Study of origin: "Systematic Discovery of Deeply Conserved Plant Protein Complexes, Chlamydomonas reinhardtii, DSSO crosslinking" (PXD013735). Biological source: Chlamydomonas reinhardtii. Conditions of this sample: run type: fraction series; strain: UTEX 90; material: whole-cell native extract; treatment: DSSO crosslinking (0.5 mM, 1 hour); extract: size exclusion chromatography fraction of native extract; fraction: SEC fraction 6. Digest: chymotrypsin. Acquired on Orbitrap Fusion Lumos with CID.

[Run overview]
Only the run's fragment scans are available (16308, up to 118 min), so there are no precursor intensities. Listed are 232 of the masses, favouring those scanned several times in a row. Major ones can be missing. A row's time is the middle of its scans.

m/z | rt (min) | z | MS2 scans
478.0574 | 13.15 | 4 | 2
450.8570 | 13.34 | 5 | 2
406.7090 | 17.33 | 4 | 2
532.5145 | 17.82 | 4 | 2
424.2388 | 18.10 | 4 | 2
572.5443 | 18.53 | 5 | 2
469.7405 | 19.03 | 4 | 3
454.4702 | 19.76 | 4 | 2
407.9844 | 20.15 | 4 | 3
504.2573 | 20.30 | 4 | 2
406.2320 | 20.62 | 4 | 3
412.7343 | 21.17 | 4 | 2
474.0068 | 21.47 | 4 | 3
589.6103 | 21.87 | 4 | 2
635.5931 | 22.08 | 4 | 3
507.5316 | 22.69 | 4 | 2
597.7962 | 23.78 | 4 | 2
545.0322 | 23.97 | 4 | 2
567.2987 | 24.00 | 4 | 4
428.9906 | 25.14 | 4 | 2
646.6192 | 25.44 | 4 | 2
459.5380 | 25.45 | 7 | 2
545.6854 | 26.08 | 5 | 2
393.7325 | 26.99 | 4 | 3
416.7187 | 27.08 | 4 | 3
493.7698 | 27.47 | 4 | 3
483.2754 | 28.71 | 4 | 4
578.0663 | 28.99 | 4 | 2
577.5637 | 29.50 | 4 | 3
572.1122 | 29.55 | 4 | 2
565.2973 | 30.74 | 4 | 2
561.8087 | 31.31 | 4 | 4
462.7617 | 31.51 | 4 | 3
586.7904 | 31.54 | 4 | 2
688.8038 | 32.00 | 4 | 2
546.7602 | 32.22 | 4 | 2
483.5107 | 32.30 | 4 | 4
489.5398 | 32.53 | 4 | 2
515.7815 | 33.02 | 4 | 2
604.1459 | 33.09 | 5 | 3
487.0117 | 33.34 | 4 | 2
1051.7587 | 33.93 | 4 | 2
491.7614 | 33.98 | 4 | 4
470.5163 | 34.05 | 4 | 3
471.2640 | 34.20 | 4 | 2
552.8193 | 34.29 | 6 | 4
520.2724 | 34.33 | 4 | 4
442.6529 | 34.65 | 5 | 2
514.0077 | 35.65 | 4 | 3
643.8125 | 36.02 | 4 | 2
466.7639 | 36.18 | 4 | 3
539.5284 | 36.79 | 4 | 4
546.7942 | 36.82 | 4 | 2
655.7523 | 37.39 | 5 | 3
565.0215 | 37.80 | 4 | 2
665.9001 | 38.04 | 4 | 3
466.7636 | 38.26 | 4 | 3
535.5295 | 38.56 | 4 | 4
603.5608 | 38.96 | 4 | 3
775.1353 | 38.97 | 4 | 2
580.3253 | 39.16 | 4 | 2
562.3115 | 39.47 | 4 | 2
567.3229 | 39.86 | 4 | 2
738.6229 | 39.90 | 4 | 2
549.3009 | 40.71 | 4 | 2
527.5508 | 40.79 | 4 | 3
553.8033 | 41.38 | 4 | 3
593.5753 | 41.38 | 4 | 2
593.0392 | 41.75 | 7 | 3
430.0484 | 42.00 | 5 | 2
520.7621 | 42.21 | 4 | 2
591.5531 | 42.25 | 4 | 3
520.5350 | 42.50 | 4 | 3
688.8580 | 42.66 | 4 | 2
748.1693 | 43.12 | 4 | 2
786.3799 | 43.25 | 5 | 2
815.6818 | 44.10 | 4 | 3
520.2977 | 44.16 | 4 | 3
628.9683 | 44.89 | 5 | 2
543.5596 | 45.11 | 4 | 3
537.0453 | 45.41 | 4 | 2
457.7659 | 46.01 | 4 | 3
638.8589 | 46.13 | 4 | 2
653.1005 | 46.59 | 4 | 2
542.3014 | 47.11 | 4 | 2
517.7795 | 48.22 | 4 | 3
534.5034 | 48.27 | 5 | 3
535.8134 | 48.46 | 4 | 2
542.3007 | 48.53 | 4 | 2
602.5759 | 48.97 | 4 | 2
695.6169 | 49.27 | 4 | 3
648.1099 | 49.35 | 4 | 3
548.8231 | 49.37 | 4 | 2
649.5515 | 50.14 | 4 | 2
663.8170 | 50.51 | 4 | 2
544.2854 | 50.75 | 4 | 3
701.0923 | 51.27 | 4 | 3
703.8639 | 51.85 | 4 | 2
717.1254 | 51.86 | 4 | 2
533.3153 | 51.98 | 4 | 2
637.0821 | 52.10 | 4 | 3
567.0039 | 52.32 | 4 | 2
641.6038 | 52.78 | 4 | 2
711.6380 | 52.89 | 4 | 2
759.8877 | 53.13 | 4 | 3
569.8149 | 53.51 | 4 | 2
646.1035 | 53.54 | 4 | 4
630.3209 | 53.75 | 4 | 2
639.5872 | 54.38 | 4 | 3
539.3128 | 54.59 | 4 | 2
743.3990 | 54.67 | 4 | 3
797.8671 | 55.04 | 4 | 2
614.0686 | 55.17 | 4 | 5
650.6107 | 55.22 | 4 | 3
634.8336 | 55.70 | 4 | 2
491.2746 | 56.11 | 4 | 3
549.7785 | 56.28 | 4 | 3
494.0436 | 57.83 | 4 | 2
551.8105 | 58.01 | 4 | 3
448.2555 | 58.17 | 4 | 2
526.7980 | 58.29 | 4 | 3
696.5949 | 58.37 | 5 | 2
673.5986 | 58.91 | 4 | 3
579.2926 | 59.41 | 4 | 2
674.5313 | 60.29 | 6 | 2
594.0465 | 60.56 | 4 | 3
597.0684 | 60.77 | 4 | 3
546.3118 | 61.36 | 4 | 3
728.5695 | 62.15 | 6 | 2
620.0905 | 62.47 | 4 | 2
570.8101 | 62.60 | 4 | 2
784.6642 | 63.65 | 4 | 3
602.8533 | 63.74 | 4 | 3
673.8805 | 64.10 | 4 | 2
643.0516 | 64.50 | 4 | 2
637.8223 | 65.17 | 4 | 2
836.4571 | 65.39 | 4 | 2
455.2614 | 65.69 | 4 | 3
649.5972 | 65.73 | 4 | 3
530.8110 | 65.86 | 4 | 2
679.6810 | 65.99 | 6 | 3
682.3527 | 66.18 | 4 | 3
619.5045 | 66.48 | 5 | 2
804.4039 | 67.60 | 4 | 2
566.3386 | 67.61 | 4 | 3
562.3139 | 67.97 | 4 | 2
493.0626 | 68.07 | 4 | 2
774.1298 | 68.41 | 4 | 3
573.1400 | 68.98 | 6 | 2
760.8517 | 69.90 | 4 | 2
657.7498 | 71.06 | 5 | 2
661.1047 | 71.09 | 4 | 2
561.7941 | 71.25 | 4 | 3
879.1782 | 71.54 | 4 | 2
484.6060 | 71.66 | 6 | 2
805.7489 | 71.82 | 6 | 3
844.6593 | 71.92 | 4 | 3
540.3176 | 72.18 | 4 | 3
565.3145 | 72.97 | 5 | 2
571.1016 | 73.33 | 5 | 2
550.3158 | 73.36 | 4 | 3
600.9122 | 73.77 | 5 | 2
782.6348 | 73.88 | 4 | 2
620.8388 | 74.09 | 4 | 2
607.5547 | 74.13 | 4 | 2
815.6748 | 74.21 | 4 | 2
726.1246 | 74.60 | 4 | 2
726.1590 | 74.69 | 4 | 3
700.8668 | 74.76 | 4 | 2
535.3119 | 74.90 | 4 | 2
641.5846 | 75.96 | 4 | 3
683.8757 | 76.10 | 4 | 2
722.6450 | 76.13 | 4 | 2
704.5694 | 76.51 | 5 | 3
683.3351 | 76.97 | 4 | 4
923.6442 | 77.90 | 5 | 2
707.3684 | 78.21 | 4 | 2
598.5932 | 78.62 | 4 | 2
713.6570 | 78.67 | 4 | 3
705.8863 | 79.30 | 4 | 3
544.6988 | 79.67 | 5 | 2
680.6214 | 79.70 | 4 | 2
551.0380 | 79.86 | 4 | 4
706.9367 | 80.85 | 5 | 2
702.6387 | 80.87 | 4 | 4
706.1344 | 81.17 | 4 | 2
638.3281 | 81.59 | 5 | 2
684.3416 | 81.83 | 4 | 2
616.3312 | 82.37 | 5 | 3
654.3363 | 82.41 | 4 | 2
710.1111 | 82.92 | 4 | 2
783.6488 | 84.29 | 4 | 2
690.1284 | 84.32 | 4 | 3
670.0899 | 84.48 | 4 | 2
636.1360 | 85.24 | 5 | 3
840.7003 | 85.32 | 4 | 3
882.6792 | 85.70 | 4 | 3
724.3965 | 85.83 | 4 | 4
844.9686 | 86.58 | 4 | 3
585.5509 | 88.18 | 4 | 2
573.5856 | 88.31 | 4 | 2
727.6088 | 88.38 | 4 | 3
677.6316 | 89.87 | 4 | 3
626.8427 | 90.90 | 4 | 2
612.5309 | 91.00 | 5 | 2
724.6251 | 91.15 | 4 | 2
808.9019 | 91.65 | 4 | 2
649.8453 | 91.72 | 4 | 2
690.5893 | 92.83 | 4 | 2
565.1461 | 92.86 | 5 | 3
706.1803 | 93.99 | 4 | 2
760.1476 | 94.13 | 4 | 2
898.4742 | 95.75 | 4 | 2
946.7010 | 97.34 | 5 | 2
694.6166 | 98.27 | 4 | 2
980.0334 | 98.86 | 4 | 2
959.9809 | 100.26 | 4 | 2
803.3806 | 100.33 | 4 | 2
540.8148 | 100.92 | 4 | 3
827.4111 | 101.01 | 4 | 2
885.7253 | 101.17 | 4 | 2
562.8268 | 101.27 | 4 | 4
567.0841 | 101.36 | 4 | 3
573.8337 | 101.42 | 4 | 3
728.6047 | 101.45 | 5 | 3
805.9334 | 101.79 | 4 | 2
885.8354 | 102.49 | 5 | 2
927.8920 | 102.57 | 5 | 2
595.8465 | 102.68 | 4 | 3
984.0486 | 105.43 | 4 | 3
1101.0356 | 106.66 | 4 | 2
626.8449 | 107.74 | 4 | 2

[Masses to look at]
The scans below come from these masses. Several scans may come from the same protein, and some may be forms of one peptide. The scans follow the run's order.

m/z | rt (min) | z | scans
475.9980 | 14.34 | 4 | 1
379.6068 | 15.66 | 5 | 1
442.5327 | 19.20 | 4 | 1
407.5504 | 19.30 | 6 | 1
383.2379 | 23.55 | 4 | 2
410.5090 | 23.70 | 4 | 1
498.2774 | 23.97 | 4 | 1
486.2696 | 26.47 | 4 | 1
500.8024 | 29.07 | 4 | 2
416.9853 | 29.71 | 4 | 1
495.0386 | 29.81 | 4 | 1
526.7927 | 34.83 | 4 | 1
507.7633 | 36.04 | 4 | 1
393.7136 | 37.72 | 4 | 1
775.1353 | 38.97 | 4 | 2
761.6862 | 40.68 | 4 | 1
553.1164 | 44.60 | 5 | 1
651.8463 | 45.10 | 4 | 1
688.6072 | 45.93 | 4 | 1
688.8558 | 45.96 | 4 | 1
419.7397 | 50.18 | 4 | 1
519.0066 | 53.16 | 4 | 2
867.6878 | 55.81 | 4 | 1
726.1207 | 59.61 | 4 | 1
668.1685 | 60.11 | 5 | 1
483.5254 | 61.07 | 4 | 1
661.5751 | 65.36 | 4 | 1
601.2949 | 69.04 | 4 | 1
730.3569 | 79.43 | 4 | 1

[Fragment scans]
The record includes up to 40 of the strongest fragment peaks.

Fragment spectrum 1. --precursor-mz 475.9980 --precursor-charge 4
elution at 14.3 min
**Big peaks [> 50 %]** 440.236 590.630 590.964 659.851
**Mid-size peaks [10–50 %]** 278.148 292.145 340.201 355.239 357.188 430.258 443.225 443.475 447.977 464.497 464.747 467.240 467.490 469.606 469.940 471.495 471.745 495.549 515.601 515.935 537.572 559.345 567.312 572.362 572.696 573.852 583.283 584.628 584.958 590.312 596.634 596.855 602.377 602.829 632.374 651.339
Candidates:
1. AREPENADKTAKAKGSDL (prob. 0.90)
Source protein: Uncharacterized protein (CHLRE_13g568900v5, A8HS59)
Fragment ions: 590.964 b17³⁺+i; 590.630 b17³⁺; 659.851 y13²⁺; 440.236 y13³⁺; 583.283 b5; 567.312 y11²⁺; 602.829 y12²⁺; 471.495 parent-H2O⁴⁺; 651.339 y13-NH3²⁺; 471.745 parent-NH3⁴⁺; 357.188 b3; 515.935 y15³⁺+i; 292.145 b5²⁺; 340.201 y10³⁺; 590.312 y6; 515.601 y15³⁺

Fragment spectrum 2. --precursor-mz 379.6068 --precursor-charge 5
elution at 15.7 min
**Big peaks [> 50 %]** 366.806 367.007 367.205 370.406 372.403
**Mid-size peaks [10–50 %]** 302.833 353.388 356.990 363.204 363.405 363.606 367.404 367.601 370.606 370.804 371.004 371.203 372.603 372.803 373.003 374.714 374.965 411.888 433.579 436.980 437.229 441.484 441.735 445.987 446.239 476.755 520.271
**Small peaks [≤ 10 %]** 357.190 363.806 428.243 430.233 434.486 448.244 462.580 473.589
Candidates:
1. [Acetyl]-ANKRKGGTSGNKFRM[Oxidation]AL (prob. 0.55)
Source protein: Uncharacterized protein (CHLRE_04g211800v5, A8J9W0), if the peptide is right
Fragment ions: 366.806 parent-CH4SO⁵⁺; 367.007 parent-CH4SO⁵⁺+i; 367.205 parent-CH4SO⁵⁺+2i; 476.755 y8²⁺; 367.404 parent-CH4SO⁵⁺+3i; 520.271 y9²⁺; 448.244 y7²⁺; 428.243 b8²⁺

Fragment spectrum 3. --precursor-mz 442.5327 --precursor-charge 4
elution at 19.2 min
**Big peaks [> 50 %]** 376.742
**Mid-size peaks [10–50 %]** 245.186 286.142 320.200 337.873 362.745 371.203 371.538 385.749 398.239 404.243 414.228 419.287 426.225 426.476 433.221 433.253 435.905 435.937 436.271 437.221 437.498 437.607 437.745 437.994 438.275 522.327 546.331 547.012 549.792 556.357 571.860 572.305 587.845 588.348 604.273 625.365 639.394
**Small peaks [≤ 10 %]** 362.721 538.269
Candidates:
1. KKVTPAVVIRQRKPF (prob. 0.55)
Source protein: Uncharacterized protein (CHLRE_04g211800v5, A8J9W0), if the peptide is right
Fragment ions: 362.745 b7²⁺; 571.860 y9²⁺; 522.327 y8²⁺; 547.012 y14³⁺; 437.607 y11³⁺; 438.275 parent-NH3⁴⁺

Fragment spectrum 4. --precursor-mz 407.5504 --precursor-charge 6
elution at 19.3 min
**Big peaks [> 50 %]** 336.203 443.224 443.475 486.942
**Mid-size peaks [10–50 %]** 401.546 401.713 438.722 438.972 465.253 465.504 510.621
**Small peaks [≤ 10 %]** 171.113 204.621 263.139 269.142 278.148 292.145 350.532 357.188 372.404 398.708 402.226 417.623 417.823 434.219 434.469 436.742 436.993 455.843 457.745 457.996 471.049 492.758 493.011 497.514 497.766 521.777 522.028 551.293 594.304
Candidates:
1. AREPENADKTAKAKGSDLRVHF (prob. 0.60)
Source protein: Uncharacterized protein (CHLRE_13g568900v5, A8HS59), if the peptide is right
Fragment ions: 336.203 y5²⁺; 292.145 b5²⁺; 357.188 b3

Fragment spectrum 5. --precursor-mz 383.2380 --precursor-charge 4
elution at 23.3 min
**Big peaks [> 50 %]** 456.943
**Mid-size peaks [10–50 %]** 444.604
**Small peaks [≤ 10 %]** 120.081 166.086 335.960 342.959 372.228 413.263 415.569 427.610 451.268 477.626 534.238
Candidates:
1. VVFPRNVKKPKAF (prob. 0.90)
Source protein: 60S ribosomal protein L13 (CHLRE_14g630100v5, A8IUV7)
Fragment ions: 444.604 y11³⁺; 166.086 y1; 477.626 y12³⁺; 120.081 immonium F

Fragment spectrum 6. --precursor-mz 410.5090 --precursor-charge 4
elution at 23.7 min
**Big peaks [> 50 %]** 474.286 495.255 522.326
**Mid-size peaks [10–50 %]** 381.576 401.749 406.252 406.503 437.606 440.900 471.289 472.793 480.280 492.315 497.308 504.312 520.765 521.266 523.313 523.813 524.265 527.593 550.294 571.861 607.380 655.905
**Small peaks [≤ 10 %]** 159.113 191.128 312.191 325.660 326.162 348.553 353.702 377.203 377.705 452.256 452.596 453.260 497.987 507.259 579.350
Candidates:
1. KVTPAVVIRQRKPF (prob. 0.99)
Source protein: Uncharacterized protein (CHLRE_04g211800v5, A8J9W0)
Fragment ions: 522.326 y8²⁺; 471.289 y12³⁺; 571.861 y9²⁺; 437.606 y11³⁺; 406.252 parent-NH3⁴⁺; 655.905 y11²⁺; 472.793 y7²⁺; 480.280 b5-NH3; 381.576 y9³⁺; 504.312 y13³⁺; 497.308 b5; 607.380 y10²⁺; 406.503 parent-NH3⁴⁺+i; 348.553 y8³⁺; 312.191 b3-NH3; 579.350 b6-NH3

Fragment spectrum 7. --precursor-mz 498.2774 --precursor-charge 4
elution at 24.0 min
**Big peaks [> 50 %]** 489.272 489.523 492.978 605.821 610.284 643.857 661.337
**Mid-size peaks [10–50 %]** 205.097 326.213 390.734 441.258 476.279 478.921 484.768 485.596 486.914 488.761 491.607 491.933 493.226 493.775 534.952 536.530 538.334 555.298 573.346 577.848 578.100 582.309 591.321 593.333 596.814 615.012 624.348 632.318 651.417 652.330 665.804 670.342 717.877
Candidates:
1. VKAAPALETVKVTSEM[Oxidation]KAT (prob. 0.90)
Source protein: 60S ribosomal protein L13 (CHLRE_14g630100v5, A8IUV7)
Fragment ions: 661.337 y12-H2O²⁺; 605.821 y11²⁺; 390.734 b8²⁺; 670.342 y12²⁺; 326.213 b7²⁺; 538.334 b6; 624.348 b18³⁺; 555.298 y10²⁺; 493.775 parent-H2O⁴⁺; 441.258 b9²⁺; 596.814 y11-H2O²⁺; 651.417 b7; 717.877 y13-H2O²⁺

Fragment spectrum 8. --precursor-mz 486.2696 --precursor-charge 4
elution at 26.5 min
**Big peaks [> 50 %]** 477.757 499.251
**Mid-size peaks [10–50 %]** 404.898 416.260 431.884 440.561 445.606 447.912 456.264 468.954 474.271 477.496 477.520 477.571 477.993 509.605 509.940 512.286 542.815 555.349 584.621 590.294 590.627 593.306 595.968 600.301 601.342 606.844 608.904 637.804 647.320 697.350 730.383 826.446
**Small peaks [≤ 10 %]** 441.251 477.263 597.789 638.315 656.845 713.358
Candidates:
1. RRNKSLESLQENAQRL (prob. 0.90)
Source protein: 60S ribosomal protein L13 (CHLRE_14g630100v5, A8IUV7)
Fragment ions: 477.757 b8-NH3²⁺; 404.898 b10³⁺; 447.912 b11³⁺; 509.940 b13³⁺+i; 509.605 b13³⁺; 606.844 b10²⁺; 542.815 b9²⁺; 416.260 y3; 601.342 y5; 730.383 y6; 555.349 b4; 713.358 y6-NH3; 477.263 b8-H2O²⁺

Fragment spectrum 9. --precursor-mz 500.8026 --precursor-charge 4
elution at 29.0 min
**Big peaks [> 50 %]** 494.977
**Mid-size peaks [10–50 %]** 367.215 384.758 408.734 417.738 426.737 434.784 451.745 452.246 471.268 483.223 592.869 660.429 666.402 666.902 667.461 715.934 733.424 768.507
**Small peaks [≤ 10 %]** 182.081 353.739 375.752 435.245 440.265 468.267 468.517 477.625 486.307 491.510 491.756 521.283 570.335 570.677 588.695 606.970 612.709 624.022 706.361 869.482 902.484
Candidates:
1. RSNLVVFPRNVKKPKAF (prob. 0.90)
Source protein: 60S ribosomal protein L13 (CHLRE_14g630100v5, A8IUV7)
Fragment ions: 715.934 y12²⁺; 471.268 b4; 666.902 y11²⁺+i; 666.402 y11²⁺; 592.869 y10²⁺; 570.335 b5; 477.625 y12³⁺; 588.695 b15³⁺

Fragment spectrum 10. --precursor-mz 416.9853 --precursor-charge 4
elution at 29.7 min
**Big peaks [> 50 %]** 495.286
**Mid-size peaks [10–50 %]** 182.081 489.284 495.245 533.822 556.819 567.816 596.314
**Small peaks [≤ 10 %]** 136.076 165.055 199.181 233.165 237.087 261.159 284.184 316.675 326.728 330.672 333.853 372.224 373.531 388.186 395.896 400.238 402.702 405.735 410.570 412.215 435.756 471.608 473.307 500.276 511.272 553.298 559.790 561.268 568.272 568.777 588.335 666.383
Candidates:
1. KATAGKELAEIKATAY (prob. 0.90)
Source protein: 60S ribosomal protein L13 (CHLRE_14g630100v5, A8IUV7)
Fragment ions: 495.286 b15³⁺; 182.081 y1; 556.819 b11²⁺; 500.276 b10²⁺; 136.076 immonium Y; 372.224 b4; 435.756 b9²⁺; 553.298 y5; 471.608 b14³⁺; 412.215 b5-NH3; 400.238 b8²⁺; 333.853 b10³⁺; 666.383 y6

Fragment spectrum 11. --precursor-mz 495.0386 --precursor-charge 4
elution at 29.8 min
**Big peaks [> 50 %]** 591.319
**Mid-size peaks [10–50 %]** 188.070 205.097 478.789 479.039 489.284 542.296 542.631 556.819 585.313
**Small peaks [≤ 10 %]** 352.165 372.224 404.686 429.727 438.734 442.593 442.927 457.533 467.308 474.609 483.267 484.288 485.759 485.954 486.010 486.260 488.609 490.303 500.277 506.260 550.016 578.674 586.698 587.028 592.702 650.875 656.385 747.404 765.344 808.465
Candidates: none found

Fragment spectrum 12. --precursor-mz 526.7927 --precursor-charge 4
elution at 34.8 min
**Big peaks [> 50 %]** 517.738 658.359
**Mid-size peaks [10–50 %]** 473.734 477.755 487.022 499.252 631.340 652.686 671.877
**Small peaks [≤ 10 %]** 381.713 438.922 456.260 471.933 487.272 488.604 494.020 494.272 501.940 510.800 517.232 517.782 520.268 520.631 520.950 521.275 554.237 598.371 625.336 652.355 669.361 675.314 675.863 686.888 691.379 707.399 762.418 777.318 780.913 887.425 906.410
Candidates:
1. VLKIAGGQDKQGFAM[Oxidation]KQGVL (prob. 0.90)
Source protein: 40S ribosomal protein S6 (CHLRE_09g400650v5, A8J1G8)
Fragment ions: 658.359 b19³⁺; 631.340 y18³⁺; 671.877 b13²⁺; 625.336 b18³⁺; 471.933 b14³⁺; 780.913 b15²⁺; 691.379 y6; 707.399 b14²⁺; 520.950 b15³⁺; 381.713 y7²⁺; 762.418 y7

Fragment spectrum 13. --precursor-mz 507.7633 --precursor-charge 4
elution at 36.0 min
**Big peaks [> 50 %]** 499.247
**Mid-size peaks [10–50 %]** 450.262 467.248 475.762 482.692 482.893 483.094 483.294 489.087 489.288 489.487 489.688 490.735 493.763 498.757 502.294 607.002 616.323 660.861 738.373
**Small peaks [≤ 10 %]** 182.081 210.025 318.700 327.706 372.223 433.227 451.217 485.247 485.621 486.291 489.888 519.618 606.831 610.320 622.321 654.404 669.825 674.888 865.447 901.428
Candidates: no confident match

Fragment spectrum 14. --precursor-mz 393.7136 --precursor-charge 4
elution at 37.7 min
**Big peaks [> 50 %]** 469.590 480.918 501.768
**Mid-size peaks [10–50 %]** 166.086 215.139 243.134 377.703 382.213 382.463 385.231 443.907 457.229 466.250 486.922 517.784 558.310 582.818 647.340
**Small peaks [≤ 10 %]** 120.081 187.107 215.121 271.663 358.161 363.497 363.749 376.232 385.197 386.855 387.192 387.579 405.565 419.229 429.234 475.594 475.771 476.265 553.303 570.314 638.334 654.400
Candidates:
1. LEDVIAHKRC[Carbamidomethyl]IAF (prob. 0.95)
Source protein: Uncharacterized protein (CHLRE_13g568900v5, A8HS59)
Fragment ions: 501.768 y8²⁺; 469.590 b12³⁺; 443.907 y11³⁺; 558.310 y9²⁺; 457.229 b4; 166.086 y1; 243.134 b2; 486.922 y12³⁺; 215.139 a2; 466.250 y7²⁺; 429.234 a4; 358.161 b3; 405.565 y10³⁺; 120.081 immonium F; 570.314 b5

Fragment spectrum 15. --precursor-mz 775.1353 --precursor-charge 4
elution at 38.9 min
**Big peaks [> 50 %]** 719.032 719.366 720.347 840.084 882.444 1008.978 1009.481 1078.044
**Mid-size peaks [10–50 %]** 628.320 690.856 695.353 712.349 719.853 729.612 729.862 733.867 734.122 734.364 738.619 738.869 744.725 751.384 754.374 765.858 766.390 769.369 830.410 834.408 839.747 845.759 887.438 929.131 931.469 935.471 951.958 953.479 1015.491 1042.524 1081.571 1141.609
Candidates:
1. [Gln->pyro-Glu]-QGAVGRTTQAKNENNPSGQGRWPVKSAEF (prob. 0.90)
Source protein: Uncharacterized protein (CHLRE_13g568900v5, A8HS59)
Fragment ions: 1009.481 y18²⁺+i; 840.084 b24³⁺+i; 1008.978 y18²⁺; 882.444 b9; 953.479 b10; 754.374 b8; 839.747 b24³⁺; 935.471 b10-H2O; 712.349 b21³⁺; 887.438 y16²⁺; 951.958 y17²⁺; 830.410 y15²⁺; 1081.571 b11; 719.853 b14²⁺

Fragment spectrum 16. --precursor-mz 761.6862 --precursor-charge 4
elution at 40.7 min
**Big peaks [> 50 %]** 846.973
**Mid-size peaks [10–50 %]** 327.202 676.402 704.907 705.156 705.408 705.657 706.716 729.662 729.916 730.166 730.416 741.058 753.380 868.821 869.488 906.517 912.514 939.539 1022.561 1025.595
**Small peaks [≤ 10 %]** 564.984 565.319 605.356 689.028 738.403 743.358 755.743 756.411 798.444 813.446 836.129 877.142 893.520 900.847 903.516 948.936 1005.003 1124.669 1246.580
Candidates:
1. NLVIVKKGEQELPGLTDEEKPRIRGPK (prob. 0.90)
Source protein: 40S ribosomal protein S6 (CHLRE_09g400650v5, A8J1G8)
Fragment ions: 846.973 y15²⁺; 906.517 y24³⁺; 939.539 y25³⁺; 676.402 b12²⁺; 705.657 y25⁴⁺+3i; 327.202 b3; 868.821 y23³⁺; 705.408 y25⁴⁺+2i; 704.907 y25⁴⁺; 705.156 y25⁴⁺+i; 565.319 y15³⁺+i; 605.356 y10²⁺; 564.984 y15³⁺; 798.444 y14²⁺; 903.516 y16²⁺

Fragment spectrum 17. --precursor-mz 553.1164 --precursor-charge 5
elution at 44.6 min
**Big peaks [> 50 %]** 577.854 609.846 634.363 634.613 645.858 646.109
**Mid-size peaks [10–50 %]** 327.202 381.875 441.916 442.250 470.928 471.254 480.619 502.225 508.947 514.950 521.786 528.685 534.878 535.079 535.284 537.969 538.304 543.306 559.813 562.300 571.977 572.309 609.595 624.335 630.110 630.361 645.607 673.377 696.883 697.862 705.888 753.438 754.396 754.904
Against scan 16, the neutral mass is about 282.17 Da lighter. Recurring here: scan 16's b3. Shifted by that mass, divided by the ion's charge: that scan's y15²⁺ to 705.888 (y12²⁺ here), y15³⁺ to 470.928 (y12³⁺ here).
Candidates:
1. NLVIVKKGEQELPGLTDEEKPRIR (prob. 0.60)
Source protein: 40S ribosomal protein S6 (CHLRE_09g400650v5, A8J1G8), if the peptide is right
Fragment ions: 572.309 y9²⁺; 705.888 y12²⁺; 470.928 y12³⁺; 753.438 b14²⁺; 381.875 y9³⁺; 521.786 y8²⁺; 327.202 b3; 696.883 y12-H2O²⁺

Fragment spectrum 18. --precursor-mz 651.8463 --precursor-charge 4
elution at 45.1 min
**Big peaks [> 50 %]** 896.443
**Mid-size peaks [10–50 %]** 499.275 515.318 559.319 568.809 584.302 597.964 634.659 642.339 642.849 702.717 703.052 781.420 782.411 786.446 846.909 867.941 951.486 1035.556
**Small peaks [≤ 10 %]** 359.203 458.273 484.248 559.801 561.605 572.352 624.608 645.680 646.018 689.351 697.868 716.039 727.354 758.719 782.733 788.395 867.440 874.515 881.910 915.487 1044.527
Candidates:
1. KLNIAYPATGC[Carbamidomethyl]QKKLEVDDEAKL (prob. 0.60)
Source protein: 40S ribosomal protein S6 (CHLRE_09g400650v5, A8J1G8), if the peptide is right
Fragment ions: 634.659 y17³⁺; 951.486 y17²⁺; 867.941 y15²⁺+i; 867.440 y15²⁺; 758.719 b20³⁺

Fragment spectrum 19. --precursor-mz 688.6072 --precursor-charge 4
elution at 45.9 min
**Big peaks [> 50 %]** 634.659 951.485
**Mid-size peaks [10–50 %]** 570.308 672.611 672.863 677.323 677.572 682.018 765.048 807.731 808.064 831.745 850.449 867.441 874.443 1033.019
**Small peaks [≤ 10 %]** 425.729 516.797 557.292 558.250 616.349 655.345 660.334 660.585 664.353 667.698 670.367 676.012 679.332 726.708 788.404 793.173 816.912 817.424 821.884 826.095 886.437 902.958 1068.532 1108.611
Candidates:
1. M[Oxidation]KLNIAYPATGC[Carbamidomethyl]QKKLEVDDEAKL (prob. 0.90)
Source protein: 40S ribosomal protein S6 (CHLRE_09g400650v5, A8J1G8)
Fragment ions: 951.485 y17²⁺; 634.659 y17³⁺; 850.449 b7; 808.064 b21³⁺+i; 672.863 parent-CH4SO⁴⁺+i; 1033.019 y18²⁺; 807.731 b21³⁺; 672.611 parent-CH4SO⁴⁺; 867.441 y15²⁺; 902.958 y16²⁺; 816.912 y14²⁺; 425.729 b7²⁺; 557.292 y5-H2O; 616.349 b5; 826.095 y22³⁺; 788.404 y13²⁺; 1068.532 y19²⁺

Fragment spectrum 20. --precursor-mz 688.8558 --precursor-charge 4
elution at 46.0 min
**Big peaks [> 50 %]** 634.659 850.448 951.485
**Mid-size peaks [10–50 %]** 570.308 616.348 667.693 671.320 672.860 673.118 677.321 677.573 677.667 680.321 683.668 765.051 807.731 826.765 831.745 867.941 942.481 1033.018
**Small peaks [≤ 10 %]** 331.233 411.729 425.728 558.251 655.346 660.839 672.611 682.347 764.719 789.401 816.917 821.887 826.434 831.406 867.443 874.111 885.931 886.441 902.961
Candidates:
1. M[Oxidation]KLNIAYPATGC[Carbamidomethyl]QKKLEVDDEAKL picked at isotope +1 (prob. 0.90)
Source protein: 40S ribosomal protein S6 (CHLRE_09g400650v5, A8J1G8)
Fragment ions: 951.485 y17²⁺; 634.659 y17³⁺; 850.448 b7; 831.745 b22³⁺+i; 807.731 b21³⁺; 1033.018 y18²⁺; 765.051 b20³⁺+i; 672.860 parent-CH4SO⁴⁺+i; 867.941 y15²⁺+i; 616.348 b5; 942.481 y17-H2O²⁺; 867.443 y15²⁺; 874.111 b23³⁺; 902.961 y16²⁺; 789.401 y7; 831.406 b22³⁺; 816.917 y14²⁺; 331.233 y3; 672.611 parent-CH4SO⁴⁺; 764.719 b20³⁺; 425.728 b7²⁺

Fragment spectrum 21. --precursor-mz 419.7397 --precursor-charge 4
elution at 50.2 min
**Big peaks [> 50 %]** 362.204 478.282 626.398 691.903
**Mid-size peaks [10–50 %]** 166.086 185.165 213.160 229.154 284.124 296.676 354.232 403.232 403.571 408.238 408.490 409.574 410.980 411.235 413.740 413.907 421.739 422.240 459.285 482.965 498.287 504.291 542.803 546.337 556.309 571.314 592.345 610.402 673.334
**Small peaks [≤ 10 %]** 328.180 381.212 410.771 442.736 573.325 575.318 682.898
Candidates:
1. VKRDELTLEGIKQF (prob. 0.99)
Source protein: RNA helicase (CHLRE_06g298650v5, A0A2K3DQS2)
Fragment ions: 478.282 b8²⁺; 691.903 b12²⁺; 362.204 b9³⁺; 542.803 b9²⁺; 571.314 b10²⁺; 592.345 y5; 504.291 b13³⁺; 422.240 y3; 296.676 y5²⁺; 166.086 y1; 421.739 b7²⁺; 575.318 y5-NH3; 682.898 b12-H2O²⁺; 381.212 b10³⁺

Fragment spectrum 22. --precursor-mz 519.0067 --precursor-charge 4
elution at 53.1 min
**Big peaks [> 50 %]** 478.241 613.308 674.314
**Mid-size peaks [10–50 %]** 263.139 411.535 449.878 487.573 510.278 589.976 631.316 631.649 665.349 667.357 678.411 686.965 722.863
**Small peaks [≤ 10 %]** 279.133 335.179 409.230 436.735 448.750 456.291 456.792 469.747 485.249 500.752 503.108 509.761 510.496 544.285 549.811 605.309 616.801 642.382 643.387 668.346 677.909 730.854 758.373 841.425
Candidates:
1. VTKDDERM[Oxidation]LQDIQRFY (prob. 0.90)
Source protein: RNA helicase (CHLRE_06g298650v5, A0A2K3DQS2)
Fragment ions: 613.308 y4; 674.314 b11²⁺; 487.573 b12³⁺; 631.649 b15³⁺+i; 449.878 b11³⁺; 631.316 b15³⁺; 411.535 b10³⁺; 616.801 b10²⁺; 730.854 b12²⁺; 485.249 y3; 841.425 y6

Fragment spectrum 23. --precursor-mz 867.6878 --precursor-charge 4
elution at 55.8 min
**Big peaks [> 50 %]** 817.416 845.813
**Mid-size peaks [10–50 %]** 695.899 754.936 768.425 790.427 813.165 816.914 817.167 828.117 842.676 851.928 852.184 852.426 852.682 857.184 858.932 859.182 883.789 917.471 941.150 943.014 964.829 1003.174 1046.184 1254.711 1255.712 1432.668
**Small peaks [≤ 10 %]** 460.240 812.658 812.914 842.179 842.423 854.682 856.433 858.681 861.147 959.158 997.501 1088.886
Candidates:
1. TTKEDAATAC[Carbamidomethyl]DKLNNSQIDGRTISVRLDRFA picked at isotope +1 (prob. 0.85)
Source protein: Putative nucleic acid binding protein (Nab1, Q8GV23)
Fragment ions: 817.416 y29⁴⁺+2i; 816.914 y29⁴⁺; 817.167 y29⁴⁺+i; 1046.184 y28³⁺; 1003.174 y27³⁺; 917.471 y24³⁺; 941.150 y25³⁺; 964.829 y26³⁺; 768.425 y20³⁺; 695.899 y12²⁺; 883.789 y23³⁺; 842.676 y30⁴⁺+2i; 842.179 y30⁴⁺; 460.240 b4; 842.423 y30⁴⁺+i; 1088.886 y29³⁺

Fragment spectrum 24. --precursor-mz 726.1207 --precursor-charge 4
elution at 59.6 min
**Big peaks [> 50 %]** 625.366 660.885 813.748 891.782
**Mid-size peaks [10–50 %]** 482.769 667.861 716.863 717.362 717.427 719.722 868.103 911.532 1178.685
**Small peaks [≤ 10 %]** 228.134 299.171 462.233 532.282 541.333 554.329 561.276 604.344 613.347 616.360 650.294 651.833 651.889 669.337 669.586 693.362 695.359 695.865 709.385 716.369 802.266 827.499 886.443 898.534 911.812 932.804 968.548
Candidates:
1. NIAYPATGC[Carbamidomethyl]QKKLEVDDEAKLRAFY picked at isotope +1 (prob. 0.60)
Source protein: 40S ribosomal protein S6 (CHLRE_09g400650v5, A8J1G8), if the peptide is right
Fragment ions: 891.782 y23³⁺; 813.748 y21³⁺; 868.103 y22³⁺; 299.171 b3; 462.233 b4; 228.134 b2; 886.443 b16-NH3²⁺

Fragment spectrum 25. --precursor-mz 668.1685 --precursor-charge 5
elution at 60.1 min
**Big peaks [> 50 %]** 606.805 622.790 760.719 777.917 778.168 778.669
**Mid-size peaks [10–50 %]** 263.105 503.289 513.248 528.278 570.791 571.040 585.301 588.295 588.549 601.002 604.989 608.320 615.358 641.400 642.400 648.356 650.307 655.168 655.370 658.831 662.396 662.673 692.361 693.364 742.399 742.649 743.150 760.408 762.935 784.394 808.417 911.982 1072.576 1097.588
Candidates:
1. VKAAPALETVKVTSEM[Oxidation]KATAGKELAEIKATAY picked at isotope +1 (prob. 0.45)
Source protein: 60S ribosomal protein L13 (CHLRE_14g630100v5, A8IUV7), if the peptide is right
Fragment ions: 760.408 y15-NH3²⁺; 655.168 parent-CH4SO⁵⁺; 655.370 parent-CH4SO⁵⁺+i; 762.935 b15²⁺

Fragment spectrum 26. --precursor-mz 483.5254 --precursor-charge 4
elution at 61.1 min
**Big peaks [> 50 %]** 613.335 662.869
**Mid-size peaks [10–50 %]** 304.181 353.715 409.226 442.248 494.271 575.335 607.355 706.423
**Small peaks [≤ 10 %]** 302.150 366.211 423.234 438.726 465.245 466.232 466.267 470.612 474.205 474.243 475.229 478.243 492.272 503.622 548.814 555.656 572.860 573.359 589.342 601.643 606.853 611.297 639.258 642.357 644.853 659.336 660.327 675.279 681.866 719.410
Candidates:
1. ARLTREQQLEVIARTF (prob. 0.99)
Source protein: formate C-acetyltransferase (pfl, Q1RS83)
Fragment ions: 662.869 b11²⁺; 613.335 b10²⁺; 494.271 y4; 607.355 y5; 442.248 b11³⁺; 304.181 y5²⁺; 409.226 b10³⁺; 353.715 y6²⁺; 706.423 y6; 548.814 b9²⁺; 492.272 b8²⁺; 503.622 b13³⁺; 719.410 b12²⁺; 423.234 y3; 466.267 y8-NH3²⁺; 555.656 b14³⁺; 366.211 b9³⁺; 589.342 b15³⁺

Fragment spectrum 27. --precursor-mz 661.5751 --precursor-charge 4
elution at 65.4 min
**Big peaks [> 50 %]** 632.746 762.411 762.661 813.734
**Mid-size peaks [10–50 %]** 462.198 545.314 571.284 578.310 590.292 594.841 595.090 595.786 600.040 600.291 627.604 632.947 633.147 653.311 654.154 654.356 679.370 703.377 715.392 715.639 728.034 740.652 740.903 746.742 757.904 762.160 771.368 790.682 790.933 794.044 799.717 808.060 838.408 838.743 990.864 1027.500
Candidates:
1. FVPPSSGGGGGGQAAKDALGNDIKAGEW (prob. 0.60)
Source protein: Cytochrome b6-f complex iron-sulfur subunit, chloroplastic (petC, P49728), if the peptide is right
Fragment ions: 813.734 b27³⁺; 799.717 y26³⁺; 728.034 b24³⁺; 462.198 y4; 600.291 y26⁴⁺+i; 1027.500 b23²⁺; 600.040 y26⁴⁺; 590.292 y5; 703.377 y6; 771.368 b18²⁺

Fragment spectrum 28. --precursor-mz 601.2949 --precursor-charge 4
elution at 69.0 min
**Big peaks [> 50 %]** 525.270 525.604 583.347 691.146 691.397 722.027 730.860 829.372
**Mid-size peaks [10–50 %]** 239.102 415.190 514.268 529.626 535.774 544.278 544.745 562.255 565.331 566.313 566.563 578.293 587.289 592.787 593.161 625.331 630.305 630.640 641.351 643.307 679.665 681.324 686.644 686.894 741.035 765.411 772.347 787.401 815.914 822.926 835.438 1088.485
Candidates:
1. YDRRVAAEVDGEVLGEEFKGY (prob. 0.90)
Source protein: 40S ribosomal protein S6 (CHLRE_09g400650v5, A8J1G8)
Fragment ions: 722.027 b19³⁺; 730.860 b13²⁺; 525.604 b14³⁺+i; 829.372 y7; 525.270 b14³⁺; 787.401 b14²⁺; 741.035 b20³⁺; 544.278 b15³⁺; 630.640 b17³⁺+i; 630.305 b17³⁺; 514.268 y4; 587.289 b16³⁺; 643.307 y5; 239.102 y2; 772.347 y6; 415.190 y7²⁺; 681.324 b12²⁺; 815.914 b15²⁺

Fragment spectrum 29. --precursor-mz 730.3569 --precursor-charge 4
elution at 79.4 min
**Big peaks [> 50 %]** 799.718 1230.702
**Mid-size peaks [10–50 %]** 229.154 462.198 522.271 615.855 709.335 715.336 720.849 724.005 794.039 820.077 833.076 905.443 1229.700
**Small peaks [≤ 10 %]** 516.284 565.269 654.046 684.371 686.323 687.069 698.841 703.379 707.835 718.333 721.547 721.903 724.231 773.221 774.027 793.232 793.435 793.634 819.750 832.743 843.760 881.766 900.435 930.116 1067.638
Candidates:
1. GAFFVPPSSGGGGGGQAAKDALGNDIKAGEW (prob. 0.60)
Source protein: Cytochrome b6-f complex iron-sulfur subunit, chloroplastic (petC, P49728), if the peptide is right
Fragment ions: 799.718 y26³⁺; 522.271 b5; 905.443 b30³⁺; 820.077 b27³⁺+i; 462.198 y4; 833.076 y27³⁺+i; 819.750 b27³⁺; 881.766 y28³⁺; 703.379 y6; 832.743 y27³⁺

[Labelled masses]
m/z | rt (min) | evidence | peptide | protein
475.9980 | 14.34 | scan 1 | AREPENADKTAKAKGSDL | Uncharacterized protein (A8HS59)
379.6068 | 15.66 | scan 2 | [Acetyl]-ANKRKGGTSGNKFRM[Oxidation]AL (uncertain) | Uncharacterized protein (A8J9W0), if the peptide is right
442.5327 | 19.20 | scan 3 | KKVTPAVVIRQRKPF (uncertain) | Uncharacterized protein (A8J9W0), if the peptide is right
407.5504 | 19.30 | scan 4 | AREPENADKTAKAKGSDLRVHF (uncertain) | Uncharacterized protein (A8HS59), if the peptide is right
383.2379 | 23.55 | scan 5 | VVFPRNVKKPKAF | 60S ribosomal protein L13 (A8IUV7)
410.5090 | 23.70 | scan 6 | KVTPAVVIRQRKPF | Uncharacterized protein (A8J9W0)
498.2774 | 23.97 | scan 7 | VKAAPALETVKVTSEM[Oxidation]KAT | 60S ribosomal protein L13 (A8IUV7)
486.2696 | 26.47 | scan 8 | RRNKSLESLQENAQRL | 60S ribosomal protein L13 (A8IUV7)
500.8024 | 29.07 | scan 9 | RSNLVVFPRNVKKPKAF | 60S ribosomal protein L13 (A8IUV7)
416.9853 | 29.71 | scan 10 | KATAGKELAEIKATAY | 60S ribosomal protein L13 (A8IUV7)
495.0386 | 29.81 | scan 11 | unknown | -
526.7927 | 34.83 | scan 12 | VLKIAGGQDKQGFAM[Oxidation]KQGVL | 40S ribosomal protein S6 (A8J1G8)
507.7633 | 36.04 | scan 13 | unknown | -
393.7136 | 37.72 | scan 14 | LEDVIAHKRC[Carbamidomethyl]IAF | Uncharacterized protein (A8HS59)
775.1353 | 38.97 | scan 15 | [Gln->pyro-Glu]-QGAVGRTTQAKNENNPSGQGRWPVKSAEF | Uncharacterized protein (A8HS59)
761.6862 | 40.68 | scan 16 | NLVIVKKGEQELPGLTDEEKPRIRGPK | 40S ribosomal protein S6 (A8J1G8)
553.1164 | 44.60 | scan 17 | NLVIVKKGEQELPGLTDEEKPRIR (uncertain) | 40S ribosomal protein S6 (A8J1G8), if the peptide is right
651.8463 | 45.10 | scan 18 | KLNIAYPATGC[Carbamidomethyl]QKKLEVDDEAKL (uncertain) | 40S ribosomal protein S6 (A8J1G8), if the peptide is right
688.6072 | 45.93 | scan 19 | M[Oxidation]KLNIAYPATGC[Carbamidomethyl]QKKLEVDDEAKL | 40S ribosomal protein S6 (A8J1G8)
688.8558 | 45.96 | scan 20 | M[Oxidation]KLNIAYPATGC[Carbamidomethyl]QKKLEVDDEAKL picked at isotope +1 | 40S ribosomal protein S6 (A8J1G8)
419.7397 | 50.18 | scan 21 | VKRDELTLEGIKQF | RNA helicase (A0A2K3DQS2)
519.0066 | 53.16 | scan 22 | VTKDDERM[Oxidation]LQDIQRFY | RNA helicase (A0A2K3DQS2)
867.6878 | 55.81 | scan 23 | TTKEDAATAC[Carbamidomethyl]DKLNNSQIDGRTISVRLDRFA picked at isotope +1 | Nab1
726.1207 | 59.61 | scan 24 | NIAYPATGC[Carbamidomethyl]QKKLEVDDEAKLRAFY picked at isotope +1 (uncertain) | 40S ribosomal protein S6 (A8J1G8), if the peptide is right
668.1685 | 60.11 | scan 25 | VKAAPALETVKVTSEM[Oxidation]KATAGKELAEIKATAY picked at isotope +1 (only a guess) | 60S ribosomal protein L13 (A8IUV7), if the peptide is right
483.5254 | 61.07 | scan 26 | ARLTREQQLEVIARTF | pfl
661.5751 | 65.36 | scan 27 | FVPPSSGGGGGGQAAKDALGNDIKAGEW (uncertain) | petC, if the peptide is right
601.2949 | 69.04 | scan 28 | YDRRVAAEVDGEVLGEEFKGY | 40S ribosomal protein S6 (A8J1G8)
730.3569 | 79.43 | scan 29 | GAFFVPPSSGGGGGGQAAKDALGNDIKAGEW (uncertain) | petC, if the peptide is right

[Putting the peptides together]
- Scans 1, 14 and 15: 3 peptides of Uncharacterized protein (CHLRE_13g568900v5, A8HS59). These scans cover residues 5-22, 48-60 and 64-92 of its 186 residues. Scan 4 may belong here too.
- Scans 5, 7, 8, 9 and 10: 5 peptides of 60S ribosomal protein L13 (CHLRE_14g630100v5, A8IUV7). These scans cover residues 101-116, 120-136 and 158-189 of its 218 residues. Scan 25 may belong here too.
- Scans 12, 16, 19, 20 and 28: 4 peptides of 40S ribosomal protein S6 (CHLRE_09g400650v5, A8J1G8). These scans cover residues 1-24, 28-68 and 112-138 of its 248 residues. Scans 17, 18 and 24 may belong here too.
- Scans 21 and 22: 2 peptides of RNA helicase (CHLRE_06g298650v5, A0A2K3DQS2). These scans cover residues 294-307 and 434-449 of its 464 residues.